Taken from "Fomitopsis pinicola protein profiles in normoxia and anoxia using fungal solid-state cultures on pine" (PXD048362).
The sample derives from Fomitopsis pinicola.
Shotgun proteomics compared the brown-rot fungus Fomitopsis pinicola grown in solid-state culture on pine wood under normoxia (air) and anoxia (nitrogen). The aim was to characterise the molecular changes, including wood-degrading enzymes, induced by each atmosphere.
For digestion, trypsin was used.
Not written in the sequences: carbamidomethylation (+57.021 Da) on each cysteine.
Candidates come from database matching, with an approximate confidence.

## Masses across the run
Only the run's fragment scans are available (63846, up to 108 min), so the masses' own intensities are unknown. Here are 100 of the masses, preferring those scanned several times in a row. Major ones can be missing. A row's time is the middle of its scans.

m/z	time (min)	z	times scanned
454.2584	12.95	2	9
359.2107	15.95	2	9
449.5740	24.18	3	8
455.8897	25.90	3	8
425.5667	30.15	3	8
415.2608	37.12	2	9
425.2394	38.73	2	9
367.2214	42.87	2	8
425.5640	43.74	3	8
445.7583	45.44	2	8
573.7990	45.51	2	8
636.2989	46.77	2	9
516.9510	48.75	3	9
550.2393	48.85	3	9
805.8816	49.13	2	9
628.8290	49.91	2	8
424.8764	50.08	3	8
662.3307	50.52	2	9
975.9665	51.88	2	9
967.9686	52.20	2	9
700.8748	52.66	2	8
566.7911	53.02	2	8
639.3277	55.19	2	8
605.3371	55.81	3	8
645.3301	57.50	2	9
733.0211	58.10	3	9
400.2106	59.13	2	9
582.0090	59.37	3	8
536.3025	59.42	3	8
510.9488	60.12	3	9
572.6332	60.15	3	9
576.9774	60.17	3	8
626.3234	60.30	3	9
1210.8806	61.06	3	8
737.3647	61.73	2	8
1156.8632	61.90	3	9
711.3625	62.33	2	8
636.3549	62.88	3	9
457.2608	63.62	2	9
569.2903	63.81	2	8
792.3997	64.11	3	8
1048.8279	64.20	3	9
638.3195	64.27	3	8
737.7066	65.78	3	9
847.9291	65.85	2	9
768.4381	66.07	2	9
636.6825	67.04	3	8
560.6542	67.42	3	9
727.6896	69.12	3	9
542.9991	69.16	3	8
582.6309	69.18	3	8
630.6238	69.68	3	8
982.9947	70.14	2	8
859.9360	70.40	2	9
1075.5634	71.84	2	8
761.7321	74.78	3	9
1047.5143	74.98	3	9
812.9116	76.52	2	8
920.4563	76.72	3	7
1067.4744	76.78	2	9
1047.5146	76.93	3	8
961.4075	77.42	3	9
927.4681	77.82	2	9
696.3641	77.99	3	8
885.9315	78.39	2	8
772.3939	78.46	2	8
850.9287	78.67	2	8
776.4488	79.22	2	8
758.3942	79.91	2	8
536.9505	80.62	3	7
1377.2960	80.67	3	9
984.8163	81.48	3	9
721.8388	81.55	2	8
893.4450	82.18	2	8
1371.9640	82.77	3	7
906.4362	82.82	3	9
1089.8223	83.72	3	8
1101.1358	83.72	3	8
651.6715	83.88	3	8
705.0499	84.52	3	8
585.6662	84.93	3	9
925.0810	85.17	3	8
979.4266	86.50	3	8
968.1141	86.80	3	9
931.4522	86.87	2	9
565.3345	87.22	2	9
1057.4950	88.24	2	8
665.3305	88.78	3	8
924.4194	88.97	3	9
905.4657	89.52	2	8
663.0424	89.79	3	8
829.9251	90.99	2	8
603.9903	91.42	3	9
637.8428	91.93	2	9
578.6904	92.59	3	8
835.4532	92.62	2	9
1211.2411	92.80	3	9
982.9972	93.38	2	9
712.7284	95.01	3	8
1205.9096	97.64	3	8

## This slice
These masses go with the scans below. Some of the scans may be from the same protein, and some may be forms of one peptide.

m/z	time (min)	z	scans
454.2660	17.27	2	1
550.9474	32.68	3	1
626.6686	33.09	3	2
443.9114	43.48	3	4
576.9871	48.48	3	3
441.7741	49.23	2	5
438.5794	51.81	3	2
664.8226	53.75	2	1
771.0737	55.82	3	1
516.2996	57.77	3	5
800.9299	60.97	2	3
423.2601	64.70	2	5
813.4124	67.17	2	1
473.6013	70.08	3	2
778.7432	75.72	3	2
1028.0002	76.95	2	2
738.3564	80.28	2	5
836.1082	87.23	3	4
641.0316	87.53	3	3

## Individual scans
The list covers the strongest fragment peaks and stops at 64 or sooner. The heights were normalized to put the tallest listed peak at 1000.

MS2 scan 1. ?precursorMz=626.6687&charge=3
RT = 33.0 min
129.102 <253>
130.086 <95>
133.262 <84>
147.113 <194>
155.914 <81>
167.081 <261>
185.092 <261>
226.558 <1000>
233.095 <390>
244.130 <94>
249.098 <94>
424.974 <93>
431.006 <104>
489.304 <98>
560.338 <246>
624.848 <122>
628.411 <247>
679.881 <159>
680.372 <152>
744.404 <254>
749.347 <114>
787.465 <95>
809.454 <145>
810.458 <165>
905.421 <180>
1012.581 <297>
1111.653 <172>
Interpretation: EMIQQHVGPANLADKVK
Probability: 0.99
Source protein: cytochrome-b5 reductase (FOMPIDRAFT_161535, S8E7L5, Fomitopsis schrenkii)
Ions assigned: 147.113 y1, 489.304 y4, 560.338 y5, 787.465 y7, 1012.581 y10, 1111.653 y11, 624.848 y12²⁺, 809.454 y15²⁺, 129.102 y1-H2O, 130.086 y1-NH3, 679.881 y13-H2O²⁺, 680.372 y13-NH3²⁺, 744.404 y14-NH3²⁺, 749.347 b6-H2O, 905.421 b8-H2O, 233.095 a2, 244.130 int. DK

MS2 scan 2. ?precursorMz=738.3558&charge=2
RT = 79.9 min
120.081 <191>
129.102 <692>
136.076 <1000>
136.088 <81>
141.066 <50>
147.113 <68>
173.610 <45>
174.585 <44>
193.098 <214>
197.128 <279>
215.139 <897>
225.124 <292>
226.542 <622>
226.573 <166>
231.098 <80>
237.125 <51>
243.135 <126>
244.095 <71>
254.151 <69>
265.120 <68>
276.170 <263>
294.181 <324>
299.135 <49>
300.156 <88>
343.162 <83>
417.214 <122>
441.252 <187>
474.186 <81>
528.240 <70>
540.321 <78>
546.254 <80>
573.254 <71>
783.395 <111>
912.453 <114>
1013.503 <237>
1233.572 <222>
Interpretation: ELGYTEDQVFKF
Probability: 0.99
Source protein: cytochrome-b5 reductase (FOMPIDRAFT_161535, S8E7L5, Fomitopsis schrenkii)
Ions assigned: 294.181 y2, 441.252 y3, 540.321 y4, 783.395 y6, 912.453 y7, 1013.503 y8, 1233.572 y10, 243.135 b2, 300.156 b3, 276.170 y2-H2O, 225.124 b2-H2O, 546.254 b5-H2O, 215.139 a2, 231.098 int. TE, 237.125 int. YT-CO, 244.095 int. DQ, 265.120 int. YT, 343.162 int. DQV, 474.186 int. TEDQ, 120.081 imm. F, 136.076 imm. Y

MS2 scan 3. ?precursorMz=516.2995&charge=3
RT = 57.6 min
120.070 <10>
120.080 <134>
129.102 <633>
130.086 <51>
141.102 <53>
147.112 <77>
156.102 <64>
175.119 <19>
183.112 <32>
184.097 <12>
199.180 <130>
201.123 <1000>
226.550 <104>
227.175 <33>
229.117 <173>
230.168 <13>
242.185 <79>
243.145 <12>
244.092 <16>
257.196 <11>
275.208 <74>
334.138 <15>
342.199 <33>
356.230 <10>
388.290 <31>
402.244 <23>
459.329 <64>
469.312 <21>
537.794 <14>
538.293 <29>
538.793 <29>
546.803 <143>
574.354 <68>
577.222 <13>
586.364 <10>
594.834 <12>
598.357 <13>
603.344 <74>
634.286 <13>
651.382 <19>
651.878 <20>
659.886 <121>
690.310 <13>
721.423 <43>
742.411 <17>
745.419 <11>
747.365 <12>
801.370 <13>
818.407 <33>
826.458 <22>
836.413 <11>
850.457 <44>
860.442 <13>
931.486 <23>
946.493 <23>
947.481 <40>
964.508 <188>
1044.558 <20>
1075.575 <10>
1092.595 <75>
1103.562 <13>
Interpretation: DILLKNEFDALKK
Probability: 0.99
Source protein: cytochrome-b5 reductase (FOMPIDRAFT_161535, S8E7L5, Fomitopsis schrenkii)
Ions assigned: 147.112 y1, 275.208 y2, 388.290 y3, 459.329 y4, 230.168 y4²⁺, 574.354 y5, 721.423 y6, 850.457 y7, 964.508 y8, 1092.595 y9, 546.803 y9²⁺, 603.344 y10²⁺, 659.886 y11²⁺, 229.117 b2, 342.199 b3, 826.458 b7, 129.102 y1-H2O, 130.086 y1-NH3, 257.196 y2-H2O, 946.493 y8-H2O, 947.481 y8-NH3, 1075.575 y9-NH3, 537.794 y9-H2O²⁺, 538.293 y9-NH3²⁺, 594.834 y10-NH3²⁺, 651.382 y11-NH3²⁺, 201.123 a2, 199.180 int. IL-CO, 227.175 int. IL, 242.185 int. LK, 243.145 int. KN, 244.092 int. NE, 334.138 int. FDA, 356.230 int. LKN, 469.312 int. LLKN, 120.080 imm. F, 538.793 y9-NH3²⁺ iso1

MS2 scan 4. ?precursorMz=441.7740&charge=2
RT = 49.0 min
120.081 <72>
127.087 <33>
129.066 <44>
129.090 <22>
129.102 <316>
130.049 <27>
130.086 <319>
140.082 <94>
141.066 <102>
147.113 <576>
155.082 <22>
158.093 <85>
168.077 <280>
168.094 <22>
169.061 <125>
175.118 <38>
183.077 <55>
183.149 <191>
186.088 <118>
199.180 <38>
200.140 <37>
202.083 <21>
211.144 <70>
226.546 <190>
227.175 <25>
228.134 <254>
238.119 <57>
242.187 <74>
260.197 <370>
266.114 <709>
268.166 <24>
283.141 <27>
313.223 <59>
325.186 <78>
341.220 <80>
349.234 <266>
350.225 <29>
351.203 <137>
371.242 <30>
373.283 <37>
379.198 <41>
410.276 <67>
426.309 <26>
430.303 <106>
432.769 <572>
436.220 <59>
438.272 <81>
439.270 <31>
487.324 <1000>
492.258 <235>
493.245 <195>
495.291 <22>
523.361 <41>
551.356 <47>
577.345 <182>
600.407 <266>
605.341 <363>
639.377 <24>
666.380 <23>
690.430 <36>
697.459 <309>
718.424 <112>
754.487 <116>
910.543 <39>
Interpretation: QGPLGGILK
Probability: 0.99
Source protein: cytochrome-b5 reductase (FOMPIDRAFT_161535, S8E7L5, Fomitopsis schrenkii)
Ions assigned: 147.113 y1, 260.197 y2, 373.283 y3, 430.303 y4, 487.324 y5, 600.407 y6, 697.459 y7, 349.234 y7²⁺, 754.487 y8, 186.088 b2, 283.141 b3, 129.102 y1-H2O, 130.086 y1-NH3, 242.187 y2-H2O, 168.077 b2-H2O, 169.061 b2-NH3, 266.114 b3-NH3, 379.198 b4-NH3, 436.220 b5-NH3, 492.258 b6-H2O, 493.245 b6-NH3, 605.341 b7-H2O, 718.424 b8-H2O, 158.093 a2, 432.769 prec-H2O²⁺, 127.087 int. GP-CO, 155.082 int. GP, 183.149 int. PL-CO, 199.180 int. IL-CO, 211.144 int. PL, 227.175 int. IL, 228.134 int. LGG, 268.166 int. GPL, 325.186 int. GPLG, 341.220 int. LGGI, 438.272 int. PLGGI, 551.356 int. PLGGIL

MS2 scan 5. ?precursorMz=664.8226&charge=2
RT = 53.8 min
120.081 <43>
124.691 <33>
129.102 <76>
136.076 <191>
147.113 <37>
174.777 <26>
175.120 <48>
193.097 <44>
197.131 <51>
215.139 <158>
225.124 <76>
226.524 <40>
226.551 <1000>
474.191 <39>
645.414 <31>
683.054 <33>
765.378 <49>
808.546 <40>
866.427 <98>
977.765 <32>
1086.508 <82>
Relative to scan 2, this peptide measures about 147.07 Da lighter. Moved by the same mass: that scan's y2 to 147.113 (y1 here), y7 to 765.378 (y6 here), y8 to 866.427 (y7 here), y10 to 1086.508 (y9 here).
Interpretation: ELGYTEDQVFK
Probability: 0.90
Source protein: cytochrome-b5 reductase (FOMPIDRAFT_161535, S8E7L5, Fomitopsis schrenkii)
Ions assigned: 147.113 y1, 765.378 y6, 866.427 y7, 1086.508 y9, 129.102 y1-H2O, 225.124 b2-H2O, 215.139 a2, 120.081 imm. F, 136.076 imm. Y

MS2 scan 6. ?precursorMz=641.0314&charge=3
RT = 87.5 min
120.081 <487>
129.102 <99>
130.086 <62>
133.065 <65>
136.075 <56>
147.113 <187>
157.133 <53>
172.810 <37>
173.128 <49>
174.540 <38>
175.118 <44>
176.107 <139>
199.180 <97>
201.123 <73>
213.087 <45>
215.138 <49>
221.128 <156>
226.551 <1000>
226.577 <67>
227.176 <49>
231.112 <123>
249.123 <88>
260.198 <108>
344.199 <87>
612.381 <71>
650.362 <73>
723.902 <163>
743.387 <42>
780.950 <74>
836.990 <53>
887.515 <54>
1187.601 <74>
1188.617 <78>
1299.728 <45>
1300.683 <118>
Interpretation: FTLIFANVEERDILLK
Probability: 0.90
Source protein: cytochrome-b5 reductase (FOMPIDRAFT_161535, S8E7L5, Fomitopsis schrenkii)
Ions assigned: 147.113 y1, 260.198 y2, 1299.728 y11, 650.362 y11²⁺, 723.902 y12²⁺, 836.990 y14²⁺, 887.515 y15²⁺, 249.123 b2, 129.102 y1-H2O, 130.086 y1-NH3, 231.112 b2-H2O, 344.199 b3-H2O, 221.128 a2, 199.180 int. LI-CO, 215.138 int. TL, 227.176 int. LI, 120.081 imm. F

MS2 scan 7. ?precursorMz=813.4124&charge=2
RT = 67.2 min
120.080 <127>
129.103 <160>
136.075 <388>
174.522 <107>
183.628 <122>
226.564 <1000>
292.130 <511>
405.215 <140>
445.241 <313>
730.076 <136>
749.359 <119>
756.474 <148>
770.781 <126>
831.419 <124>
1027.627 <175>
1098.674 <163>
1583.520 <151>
Interpretation: YQILNYALSDPSNK
Probability: 0.90
Source protein: cytochrome-b5 reductase (FOMPIDRAFT_161535, S8E7L5, Fomitopsis schrenkii)
Ions assigned: 445.241 y4, 831.419 y8, 292.130 b2, 405.215 b3, 129.103 y1-H2O, 136.075 imm. Y

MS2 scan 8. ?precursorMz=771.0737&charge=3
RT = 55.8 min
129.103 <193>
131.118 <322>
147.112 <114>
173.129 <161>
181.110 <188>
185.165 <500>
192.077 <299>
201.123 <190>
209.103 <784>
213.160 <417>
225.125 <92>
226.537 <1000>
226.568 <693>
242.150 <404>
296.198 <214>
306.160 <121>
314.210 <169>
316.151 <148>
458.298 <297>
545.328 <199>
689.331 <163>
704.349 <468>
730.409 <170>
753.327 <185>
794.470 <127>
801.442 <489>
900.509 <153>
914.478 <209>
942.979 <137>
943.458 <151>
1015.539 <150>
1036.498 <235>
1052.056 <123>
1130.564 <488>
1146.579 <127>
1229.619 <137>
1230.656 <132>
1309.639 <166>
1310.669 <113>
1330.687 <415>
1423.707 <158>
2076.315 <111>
Interpretation: AHPDKLNLIYTLDKPSDGWK
Probability: 0.90
Source protein: cytochrome-b5 reductase (FOMPIDRAFT_161535, S8E7L5, Fomitopsis schrenkii)
Ions assigned: 147.112 y1, 689.331 y6, 1146.579 y10, 1309.639 y11, 1052.056 y18²⁺, 209.103 b2, 306.160 b3, 129.103 y1-H2O, 181.110 a2
Probable co-eluting peptide: IVTVDDVANASPTIK (2+, m/z 771.92): 213.160 b2, 314.210 b3, 458.298 y4, 545.328 y5, 730.409 y7, 801.442 y8, 900.509 y9, 1015.539 y10, 1130.564 y11, 1330.687 y13

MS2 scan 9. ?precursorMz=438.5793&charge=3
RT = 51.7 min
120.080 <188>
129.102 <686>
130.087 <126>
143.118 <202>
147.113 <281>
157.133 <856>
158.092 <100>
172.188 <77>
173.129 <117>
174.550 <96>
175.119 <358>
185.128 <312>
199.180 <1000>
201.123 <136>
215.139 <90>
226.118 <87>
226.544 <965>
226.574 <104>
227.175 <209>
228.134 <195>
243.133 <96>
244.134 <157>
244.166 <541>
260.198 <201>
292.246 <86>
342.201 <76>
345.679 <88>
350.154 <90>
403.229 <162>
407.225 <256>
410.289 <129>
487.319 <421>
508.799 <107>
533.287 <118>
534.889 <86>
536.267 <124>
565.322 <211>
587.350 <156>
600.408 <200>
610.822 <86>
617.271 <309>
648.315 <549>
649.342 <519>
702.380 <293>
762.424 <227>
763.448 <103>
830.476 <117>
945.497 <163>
Relative to scan 4, the neutral mass is about 431.18 Da heavier. The peaks in common include that scan's y1, y2, y5 and y6. Moved by the same mass: scan 4's b2 to 617.271 (b6 here).
Interpretation: DGMKQGPLGGILK
Probability: 0.90
Source protein: cytochrome-b5 reductase (FOMPIDRAFT_161535, S8E7L5, Fomitopsis schrenkii)
Ions assigned: 147.113 y1, 260.198 y2, 487.319 y5, 244.166 y5²⁺, 600.408 y6, 617.271 b6, 129.102 y1-H2O, 130.087 y1-NH3
Probable co-eluting peptide: ALAIDKDALLDR (3+, m/z 438.59): 175.119 y1, 185.128 b2, 403.229 y3, 587.350 y5, 702.380 y6, 830.476 y7, 945.497 y8

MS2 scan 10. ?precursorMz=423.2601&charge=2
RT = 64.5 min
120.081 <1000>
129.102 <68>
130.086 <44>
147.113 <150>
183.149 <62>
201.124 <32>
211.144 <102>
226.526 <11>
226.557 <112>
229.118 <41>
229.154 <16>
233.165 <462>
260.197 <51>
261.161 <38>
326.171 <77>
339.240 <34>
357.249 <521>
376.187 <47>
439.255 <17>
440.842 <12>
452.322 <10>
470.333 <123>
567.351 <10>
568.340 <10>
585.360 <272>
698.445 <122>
Interpretation: FIDLPLK
Probability: 0.99
Source protein: cytochrome-b5 reductase (FOMPIDRAFT_161535, S8E7L5, Fomitopsis schrenkii)
Ions assigned: 147.113 y1, 260.197 y2, 357.249 y3, 470.333 y4, 585.360 y5, 698.445 y6, 261.161 b2, 376.187 b3, 129.102 y1-H2O, 130.086 y1-NH3, 339.240 y3-H2O, 452.322 y4-H2O, 567.351 y5-H2O, 568.340 y5-NH3, 233.165 a2, 183.149 int. LP-CO, 201.124 int. ID-CO, 211.144 int. LP, 229.118 int. ID, 326.171 int. DLP, 439.255 int. IDLP, 120.081 imm. F

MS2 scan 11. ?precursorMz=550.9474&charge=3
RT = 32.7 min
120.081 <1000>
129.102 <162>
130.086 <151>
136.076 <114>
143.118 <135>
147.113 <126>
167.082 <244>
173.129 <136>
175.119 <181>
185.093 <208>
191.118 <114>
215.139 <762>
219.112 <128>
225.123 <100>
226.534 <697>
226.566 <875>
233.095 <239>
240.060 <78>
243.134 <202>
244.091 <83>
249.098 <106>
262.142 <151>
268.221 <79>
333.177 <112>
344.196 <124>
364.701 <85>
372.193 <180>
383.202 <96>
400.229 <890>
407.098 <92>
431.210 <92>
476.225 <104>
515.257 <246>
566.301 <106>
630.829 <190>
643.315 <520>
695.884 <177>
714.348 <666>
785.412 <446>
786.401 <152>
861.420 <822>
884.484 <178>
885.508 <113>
Against scan 1, the neutral mass is about 227.16 Da lighter. Shared peaks include that scan's y1. Moved by the same mass, divided by the ion's charge: that scan's y4 to 262.142 (y2 here), y5 to 333.177 (y3 here), y10 to 785.412 (y8 here), y11 to 884.484 (y9 here), y15²⁺ to 695.884 (y13²⁺ here).
Interpretation: EMIQQHVGPANLADK
Probability: 0.99
Source protein: cytochrome-b5 reductase (FOMPIDRAFT_161535, S8E7L5, Fomitopsis schrenkii)
Ions assigned: 147.113 y1, 262.142 y2, 333.177 y3, 364.701 y7²⁺, 785.412 y8, 884.484 y9, 695.884 y13²⁺, 129.102 y1-H2O, 130.086 y1-NH3, 566.301 y11-H2O²⁺, 630.829 y12-NH3²⁺, 233.095 a2

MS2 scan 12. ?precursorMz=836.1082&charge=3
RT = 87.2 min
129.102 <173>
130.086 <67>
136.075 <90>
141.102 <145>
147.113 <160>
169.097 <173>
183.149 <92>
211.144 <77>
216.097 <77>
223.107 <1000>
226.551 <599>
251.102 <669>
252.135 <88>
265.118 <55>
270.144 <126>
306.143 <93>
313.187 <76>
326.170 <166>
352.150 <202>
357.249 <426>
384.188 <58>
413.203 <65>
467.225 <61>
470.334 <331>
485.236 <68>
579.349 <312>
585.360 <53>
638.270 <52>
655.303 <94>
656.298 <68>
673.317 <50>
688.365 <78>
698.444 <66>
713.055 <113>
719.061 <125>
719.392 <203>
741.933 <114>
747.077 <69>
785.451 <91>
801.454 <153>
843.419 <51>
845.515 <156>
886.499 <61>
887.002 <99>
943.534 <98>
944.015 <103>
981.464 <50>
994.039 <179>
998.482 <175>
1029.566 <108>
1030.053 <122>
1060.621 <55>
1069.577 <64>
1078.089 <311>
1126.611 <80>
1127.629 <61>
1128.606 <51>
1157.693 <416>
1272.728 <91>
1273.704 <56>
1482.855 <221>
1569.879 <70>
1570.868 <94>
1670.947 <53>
Compared with scan 10, the neutral mass is about 1660.80 Da heavier. Recurring here: scan 10's y1, y3, y4, y5 and y6.
Interpretation: SYTPATNTTSPLDPSKFIDLPLK
Probability: 0.99
Source protein: cytochrome-b5 reductase (FOMPIDRAFT_161535, S8E7L5, Fomitopsis schrenkii)
Ions assigned: 147.113 y1, 357.249 y3, 470.334 y4, 585.360 y5, 698.444 y6, 845.515 y7, 1157.693 y10, 579.349 y10²⁺, 1272.728 y11, 1482.855 y13, 741.933 y13²⁺, 1569.879 y14, 785.451 y14²⁺, 1670.947 y15, 886.499 y16²⁺, 994.039 y18²⁺, 1029.566 y19²⁺, 1078.089 y20²⁺, 719.061 y20³⁺, 1128.606 y21²⁺, 251.102 b2, 352.150 b3, 129.102 y1-H2O, 130.086 y1-NH3, 1069.577 y20-NH3²⁺, 223.107 a2, 141.102 int. PA-CO, 169.097 int. PA, 183.149 int. PL-CO, 211.144 int. PL, 216.097 int. TN, 252.135 int. TPA-H2O, 265.118 int. YT, 270.144 int. TPA, 313.187 int. PSK, 326.170 int. PLD, 384.188 int. PATN, 413.203 int. SPLD, 485.236 int. PATNT, 688.365 int. PSKFID, 136.075 imm. Y, 719.392 y20³⁺ iso1, 887.002 y16²⁺ iso1

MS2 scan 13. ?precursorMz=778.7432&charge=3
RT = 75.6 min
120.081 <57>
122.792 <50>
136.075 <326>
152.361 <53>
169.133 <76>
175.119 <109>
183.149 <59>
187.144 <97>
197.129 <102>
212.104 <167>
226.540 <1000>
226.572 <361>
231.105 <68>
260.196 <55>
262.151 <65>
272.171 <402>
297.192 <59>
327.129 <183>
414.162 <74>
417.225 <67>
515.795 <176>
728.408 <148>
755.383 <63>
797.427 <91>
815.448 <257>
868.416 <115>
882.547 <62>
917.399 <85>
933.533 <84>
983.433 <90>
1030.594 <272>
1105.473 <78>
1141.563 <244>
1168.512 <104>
Interpretation: RPYTPISPNDYPGEVQFLIK
Probability: 0.90
Source protein: cytochrome-b5 reductase (FOMPIDRAFT_161535, S8E7L5, Fomitopsis schrenkii)
Ions assigned: 260.196 y2, 187.144 y3²⁺, 933.533 y8, 1030.594 y9, 515.795 y9²⁺, 417.225 b3, 728.408 b6, 815.448 b7, 1141.563 b10, 797.427 b7-H2O, 327.129 int. PND, 414.162 int. SPND, 120.081 imm. F, 136.075 imm. Y

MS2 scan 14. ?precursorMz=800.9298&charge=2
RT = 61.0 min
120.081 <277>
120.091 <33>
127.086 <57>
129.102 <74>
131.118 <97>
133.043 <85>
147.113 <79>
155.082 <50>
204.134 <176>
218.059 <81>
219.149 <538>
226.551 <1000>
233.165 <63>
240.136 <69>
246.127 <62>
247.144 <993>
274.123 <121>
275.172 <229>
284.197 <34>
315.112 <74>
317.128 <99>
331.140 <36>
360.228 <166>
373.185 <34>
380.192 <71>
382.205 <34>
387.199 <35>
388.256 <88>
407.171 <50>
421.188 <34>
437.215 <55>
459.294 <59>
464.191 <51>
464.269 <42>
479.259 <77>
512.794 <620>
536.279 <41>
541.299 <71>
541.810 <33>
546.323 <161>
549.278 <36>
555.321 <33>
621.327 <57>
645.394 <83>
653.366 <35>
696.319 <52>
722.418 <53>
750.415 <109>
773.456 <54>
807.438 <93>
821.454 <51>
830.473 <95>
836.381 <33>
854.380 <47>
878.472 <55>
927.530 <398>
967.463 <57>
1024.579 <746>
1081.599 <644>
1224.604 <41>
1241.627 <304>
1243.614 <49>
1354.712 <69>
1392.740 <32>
Interpretation: VFICGPPGQVSAIAGK
Probability: 0.99
Source protein: cytochrome-b5 reductase (FOMPIDRAFT_161535, S8E7L5, Fomitopsis schrenkii)
Ions assigned: 147.113 y1, 204.134 y2, 275.172 y3, 388.256 y4, 459.294 y5, 546.323 y6, 645.394 y7, 773.456 y8, 830.473 y9, 927.530 y10, 464.269 y10²⁺, 1024.579 y11, 512.794 y11²⁺, 1081.599 y12, 541.299 y12²⁺, 1241.627 y13, 621.327 y13²⁺, 1354.712 y14, 247.144 b2, 360.228 b3, 129.102 y1-H2O, 1224.604 y13-NH3, 219.149 a2, 127.086 int. GP-CO, 155.082 int. GP, 218.059 int. CG, 246.127 int. IC-CO, 274.123 int. IC, 315.112 int. CGP, 380.192 int. PPGQ, 421.188 int. FIC, 479.259 int. PPGQV, 120.081 imm. F, 133.043 imm. C(cam)

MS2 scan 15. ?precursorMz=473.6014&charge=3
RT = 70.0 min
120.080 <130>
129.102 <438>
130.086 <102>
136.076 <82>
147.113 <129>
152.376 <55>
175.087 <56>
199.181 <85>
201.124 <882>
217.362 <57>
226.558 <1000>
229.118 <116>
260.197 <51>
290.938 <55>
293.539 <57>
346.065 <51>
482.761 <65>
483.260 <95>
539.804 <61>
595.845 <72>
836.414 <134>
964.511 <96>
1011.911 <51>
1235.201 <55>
Against scan 3, the neutral mass is about 128.09 Da lighter. Shared peaks include scan 3's b2 and y1. Moved by the same mass, divided by the ion's charge: that scan's y3 to 260.197 (y2 here), y8 to 836.414 (y7 here), y9 to 964.511 (y8 here), y9²⁺ to 482.761 (y8²⁺ here), y11²⁺ to 595.845 (y10²⁺ here).
Interpretation: DILLKNEFDALK
Probability: 0.90
Source protein: cytochrome-b5 reductase (FOMPIDRAFT_161535, S8E7L5, Fomitopsis schrenkii)
Ions assigned: 147.113 y1, 260.197 y2, 836.414 y7, 964.511 y8, 482.761 y8²⁺, 595.845 y10²⁺, 229.118 b2, 129.102 y1-H2O, 130.086 y1-NH3, 201.124 a2, 120.080 imm. F

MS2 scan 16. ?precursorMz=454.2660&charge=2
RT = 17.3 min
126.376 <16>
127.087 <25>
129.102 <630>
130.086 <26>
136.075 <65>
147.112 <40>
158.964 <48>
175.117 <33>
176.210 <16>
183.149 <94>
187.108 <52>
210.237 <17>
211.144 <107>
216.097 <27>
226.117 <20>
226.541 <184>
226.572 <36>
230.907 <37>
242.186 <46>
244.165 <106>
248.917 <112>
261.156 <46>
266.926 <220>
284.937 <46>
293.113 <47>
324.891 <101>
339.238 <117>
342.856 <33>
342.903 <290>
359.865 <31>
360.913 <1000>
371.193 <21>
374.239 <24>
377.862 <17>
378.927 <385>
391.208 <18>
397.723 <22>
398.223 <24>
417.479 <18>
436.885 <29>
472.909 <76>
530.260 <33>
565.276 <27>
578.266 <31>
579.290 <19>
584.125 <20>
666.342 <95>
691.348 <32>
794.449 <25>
Interpretation: IKYEINK
Probability: 0.60
Not ruled out: LKYEINK, probability 0.10
Mass alone cannot separate the I and L versions.
Source protein: cytochrome-b5 reductase (FOMPIDRAFT_161535, S8E7L5, Fomitopsis schrenkii), if the peptide is right
Ions assigned, assuming the first: 147.112 y1, 261.156 y2, 374.239 y3, 666.342 y5, 397.723 y6²⁺, 242.186 b2, 129.102 y1-H2O, 130.086 y1-NH3, 136.075 imm. Y

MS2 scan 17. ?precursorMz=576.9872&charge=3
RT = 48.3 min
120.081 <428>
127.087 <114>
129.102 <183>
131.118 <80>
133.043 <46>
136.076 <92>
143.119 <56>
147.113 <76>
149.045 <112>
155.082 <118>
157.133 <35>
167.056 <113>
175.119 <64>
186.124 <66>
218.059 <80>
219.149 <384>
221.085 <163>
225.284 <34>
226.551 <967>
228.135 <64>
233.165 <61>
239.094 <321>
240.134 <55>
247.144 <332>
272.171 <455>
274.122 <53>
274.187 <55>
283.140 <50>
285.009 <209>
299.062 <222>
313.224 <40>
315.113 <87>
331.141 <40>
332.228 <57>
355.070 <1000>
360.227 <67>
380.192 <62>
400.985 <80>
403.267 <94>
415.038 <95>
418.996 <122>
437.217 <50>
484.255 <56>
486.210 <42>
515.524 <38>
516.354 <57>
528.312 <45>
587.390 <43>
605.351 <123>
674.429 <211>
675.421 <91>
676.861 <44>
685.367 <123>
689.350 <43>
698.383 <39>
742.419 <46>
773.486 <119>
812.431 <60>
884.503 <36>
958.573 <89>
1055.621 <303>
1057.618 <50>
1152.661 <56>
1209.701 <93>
Relative to scan 14, the neutral mass is about 128.09 Da heavier. The peaks in common include scan 14's b2, b3 and y1. Moved by the same mass: that scan's y2 to 332.228 (y3 here), y3 to 403.267 (y4 here), y4 to 516.354 (y5 here), y5 to 587.390 (y6 here), y6 to 674.429 (y7 here).
Interpretation: VFICGPPGQVSAIAGKK
Probability: 0.99
Source protein: cytochrome-b5 reductase (FOMPIDRAFT_161535, S8E7L5, Fomitopsis schrenkii)
Ions assigned: 147.113 y1, 332.228 y3, 403.267 y4, 516.354 y5, 587.390 y6, 674.429 y7, 773.486 y8, 958.573 y10, 1055.621 y11, 528.312 y11²⁺, 1152.661 y12, 1209.701 y13, 605.351 y13²⁺, 685.367 y14²⁺, 247.144 b2, 360.227 b3, 129.102 y1-H2O, 884.503 y9-NH3, 676.861 y14-NH3²⁺, 219.149 a2, 283.140 int. PGQ, 315.113 int. CGP, 331.141 int. ICG, 380.192 int. PPGQ, 120.081 imm. F, 133.043 imm. C(cam)
Probable co-eluting peptide: LGGINTIPDPR (2+, m/z 576.82): 175.119 y1, 228.135 b3, 272.171 y2, 484.255 y4, 698.383 y6, 812.431 y7

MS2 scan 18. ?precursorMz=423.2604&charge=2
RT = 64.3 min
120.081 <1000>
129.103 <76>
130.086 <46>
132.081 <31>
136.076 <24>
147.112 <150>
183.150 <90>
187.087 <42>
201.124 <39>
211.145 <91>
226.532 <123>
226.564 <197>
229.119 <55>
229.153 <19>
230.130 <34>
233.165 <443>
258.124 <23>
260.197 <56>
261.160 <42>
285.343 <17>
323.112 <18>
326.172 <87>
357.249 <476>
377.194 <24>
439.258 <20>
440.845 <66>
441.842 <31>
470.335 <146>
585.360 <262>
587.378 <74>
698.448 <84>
The same precursor as scan 10 and at about the same time. Recurring here: scan 10's b2, y1, y2, y3, y4, y5 and y6.
Interpretation: FIDLPLK
Probability: 0.99
Source protein: cytochrome-b5 reductase (FOMPIDRAFT_161535, S8E7L5, Fomitopsis schrenkii)
Ions assigned: 147.112 y1, 260.197 y2, 357.249 y3, 470.335 y4, 585.360 y5, 698.448 y6, 261.160 b2, 129.103 y1-H2O, 130.086 y1-NH3, 233.165 a2, 183.150 int. LP-CO, 201.124 int. ID-CO, 211.145 int. LP, 229.119 int. ID, 326.172 int. DLP, 439.258 int. IDLP, 120.081 imm. F

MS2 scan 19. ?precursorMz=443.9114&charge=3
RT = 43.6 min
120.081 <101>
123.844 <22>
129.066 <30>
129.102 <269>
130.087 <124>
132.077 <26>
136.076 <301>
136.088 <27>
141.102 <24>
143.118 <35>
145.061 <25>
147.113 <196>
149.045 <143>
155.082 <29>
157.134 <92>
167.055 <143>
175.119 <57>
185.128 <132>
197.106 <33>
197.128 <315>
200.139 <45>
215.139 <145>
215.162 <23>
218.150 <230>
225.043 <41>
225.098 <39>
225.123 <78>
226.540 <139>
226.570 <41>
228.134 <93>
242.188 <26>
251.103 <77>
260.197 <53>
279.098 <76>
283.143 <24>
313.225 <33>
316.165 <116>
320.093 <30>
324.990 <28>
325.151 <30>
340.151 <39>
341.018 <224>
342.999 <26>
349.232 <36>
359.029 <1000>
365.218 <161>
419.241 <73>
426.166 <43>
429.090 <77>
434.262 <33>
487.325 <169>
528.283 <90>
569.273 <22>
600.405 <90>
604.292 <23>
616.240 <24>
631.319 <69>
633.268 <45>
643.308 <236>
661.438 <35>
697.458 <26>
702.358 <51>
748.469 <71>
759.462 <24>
Against scan 9, the neutral mass is about 16.00 Da heavier. Recurring here: scan 9's y1, y2, y5 and y6. Moved by the same mass: scan 9's b6 to 633.268.
Interpretation: DGM(+15.99)KQGPLGGILK
Probability: 0.90
Source protein: cytochrome-b5 reductase (FOMPIDRAFT_161535, S8E7L5, Fomitopsis schrenkii)
Ions assigned: 147.113 y1, 260.197 y2, 487.325 y5, 600.405 y6, 697.458 y7, 349.232 y7²⁺, 320.093 b3, 633.268 b6, 129.102 y1-H2O, 130.087 y1-NH3, 242.188 y2-H2O, 569.273 b6-CH4SO, 616.240 b6-NH3, 145.061 a2

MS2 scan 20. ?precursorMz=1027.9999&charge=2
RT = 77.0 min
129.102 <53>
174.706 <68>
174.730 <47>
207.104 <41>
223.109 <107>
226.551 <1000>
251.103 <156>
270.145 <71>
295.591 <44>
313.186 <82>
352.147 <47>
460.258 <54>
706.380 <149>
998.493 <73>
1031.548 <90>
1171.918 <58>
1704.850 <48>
Relative to scan 12, the neutral mass is about 451.32 Da lighter. The peaks in common include scan 12's b2 and b3. Moved by the same mass: that scan's y10 to 706.380 (y6 here), y13 to 1031.548 (y9 here).
Interpretation: SYTPATNTTSPLDPSKFID
Probability: 0.60
Source protein: cytochrome-b5 reductase (FOMPIDRAFT_161535, S8E7L5, Fomitopsis schrenkii), if the peptide is right
Ions assigned: 706.380 y6, 1031.548 y9, 251.103 b2, 352.147 b3, 223.109 a2, 270.145 int. TPA, 313.186 int. PSK, 460.258 int. PSKF

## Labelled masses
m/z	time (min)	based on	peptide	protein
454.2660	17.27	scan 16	IKYEINK (uncertain)	cytochrome-b5 reductase (S8E7L5), if the peptide is right
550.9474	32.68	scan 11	EMIQQHVGPANLADK	cytochrome-b5 reductase (S8E7L5)
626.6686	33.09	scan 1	EMIQQHVGPANLADKVK	cytochrome-b5 reductase (S8E7L5)
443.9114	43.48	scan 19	DGM(+15.99)KQGPLGGILK	cytochrome-b5 reductase (S8E7L5)
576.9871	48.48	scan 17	VFICGPPGQVSAIAGKK	cytochrome-b5 reductase (S8E7L5)
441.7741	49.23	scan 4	QGPLGGILK	cytochrome-b5 reductase (S8E7L5)
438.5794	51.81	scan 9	DGMKQGPLGGILK	cytochrome-b5 reductase (S8E7L5)
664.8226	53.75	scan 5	ELGYTEDQVFK	cytochrome-b5 reductase (S8E7L5)
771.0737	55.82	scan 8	AHPDKLNLIYTLDKPSDGWK	cytochrome-b5 reductase (S8E7L5)
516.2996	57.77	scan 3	DILLKNEFDALKK	cytochrome-b5 reductase (S8E7L5)
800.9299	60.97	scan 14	VFICGPPGQVSAIAGK	cytochrome-b5 reductase (S8E7L5)
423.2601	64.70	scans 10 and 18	FIDLPLK	cytochrome-b5 reductase (S8E7L5)
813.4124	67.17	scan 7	YQILNYALSDPSNK	cytochrome-b5 reductase (S8E7L5)
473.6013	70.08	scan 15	DILLKNEFDALK	cytochrome-b5 reductase (S8E7L5)
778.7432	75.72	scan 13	RPYTPISPNDYPGEVQFLIK	cytochrome-b5 reductase (S8E7L5)
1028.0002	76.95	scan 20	SYTPATNTTSPLDPSKFID (uncertain)	cytochrome-b5 reductase (S8E7L5), if the peptide is right
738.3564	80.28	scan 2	ELGYTEDQVFKF	cytochrome-b5 reductase (S8E7L5)
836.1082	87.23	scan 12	SYTPATNTTSPLDPSKFIDLPLK	cytochrome-b5 reductase (S8E7L5)
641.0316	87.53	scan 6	FTLIFANVEERDILLK	cytochrome-b5 reductase (S8E7L5)

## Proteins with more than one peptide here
- Scans 1, 2, 3, 4, 5, 6, 7, 8, 9, 10, 11, 12, 13, 14, 15, 17, 18 and 19: 16 peptides of cytochrome-b5 reductase (FOMPIDRAFT_161535, S8E7L5, Fomitopsis schrenkii). These scans cover residues 74-96, 148-167, 219-232, 235-278 and 287-345 of its 345 residues. Scans 16 and 20 may belong here too.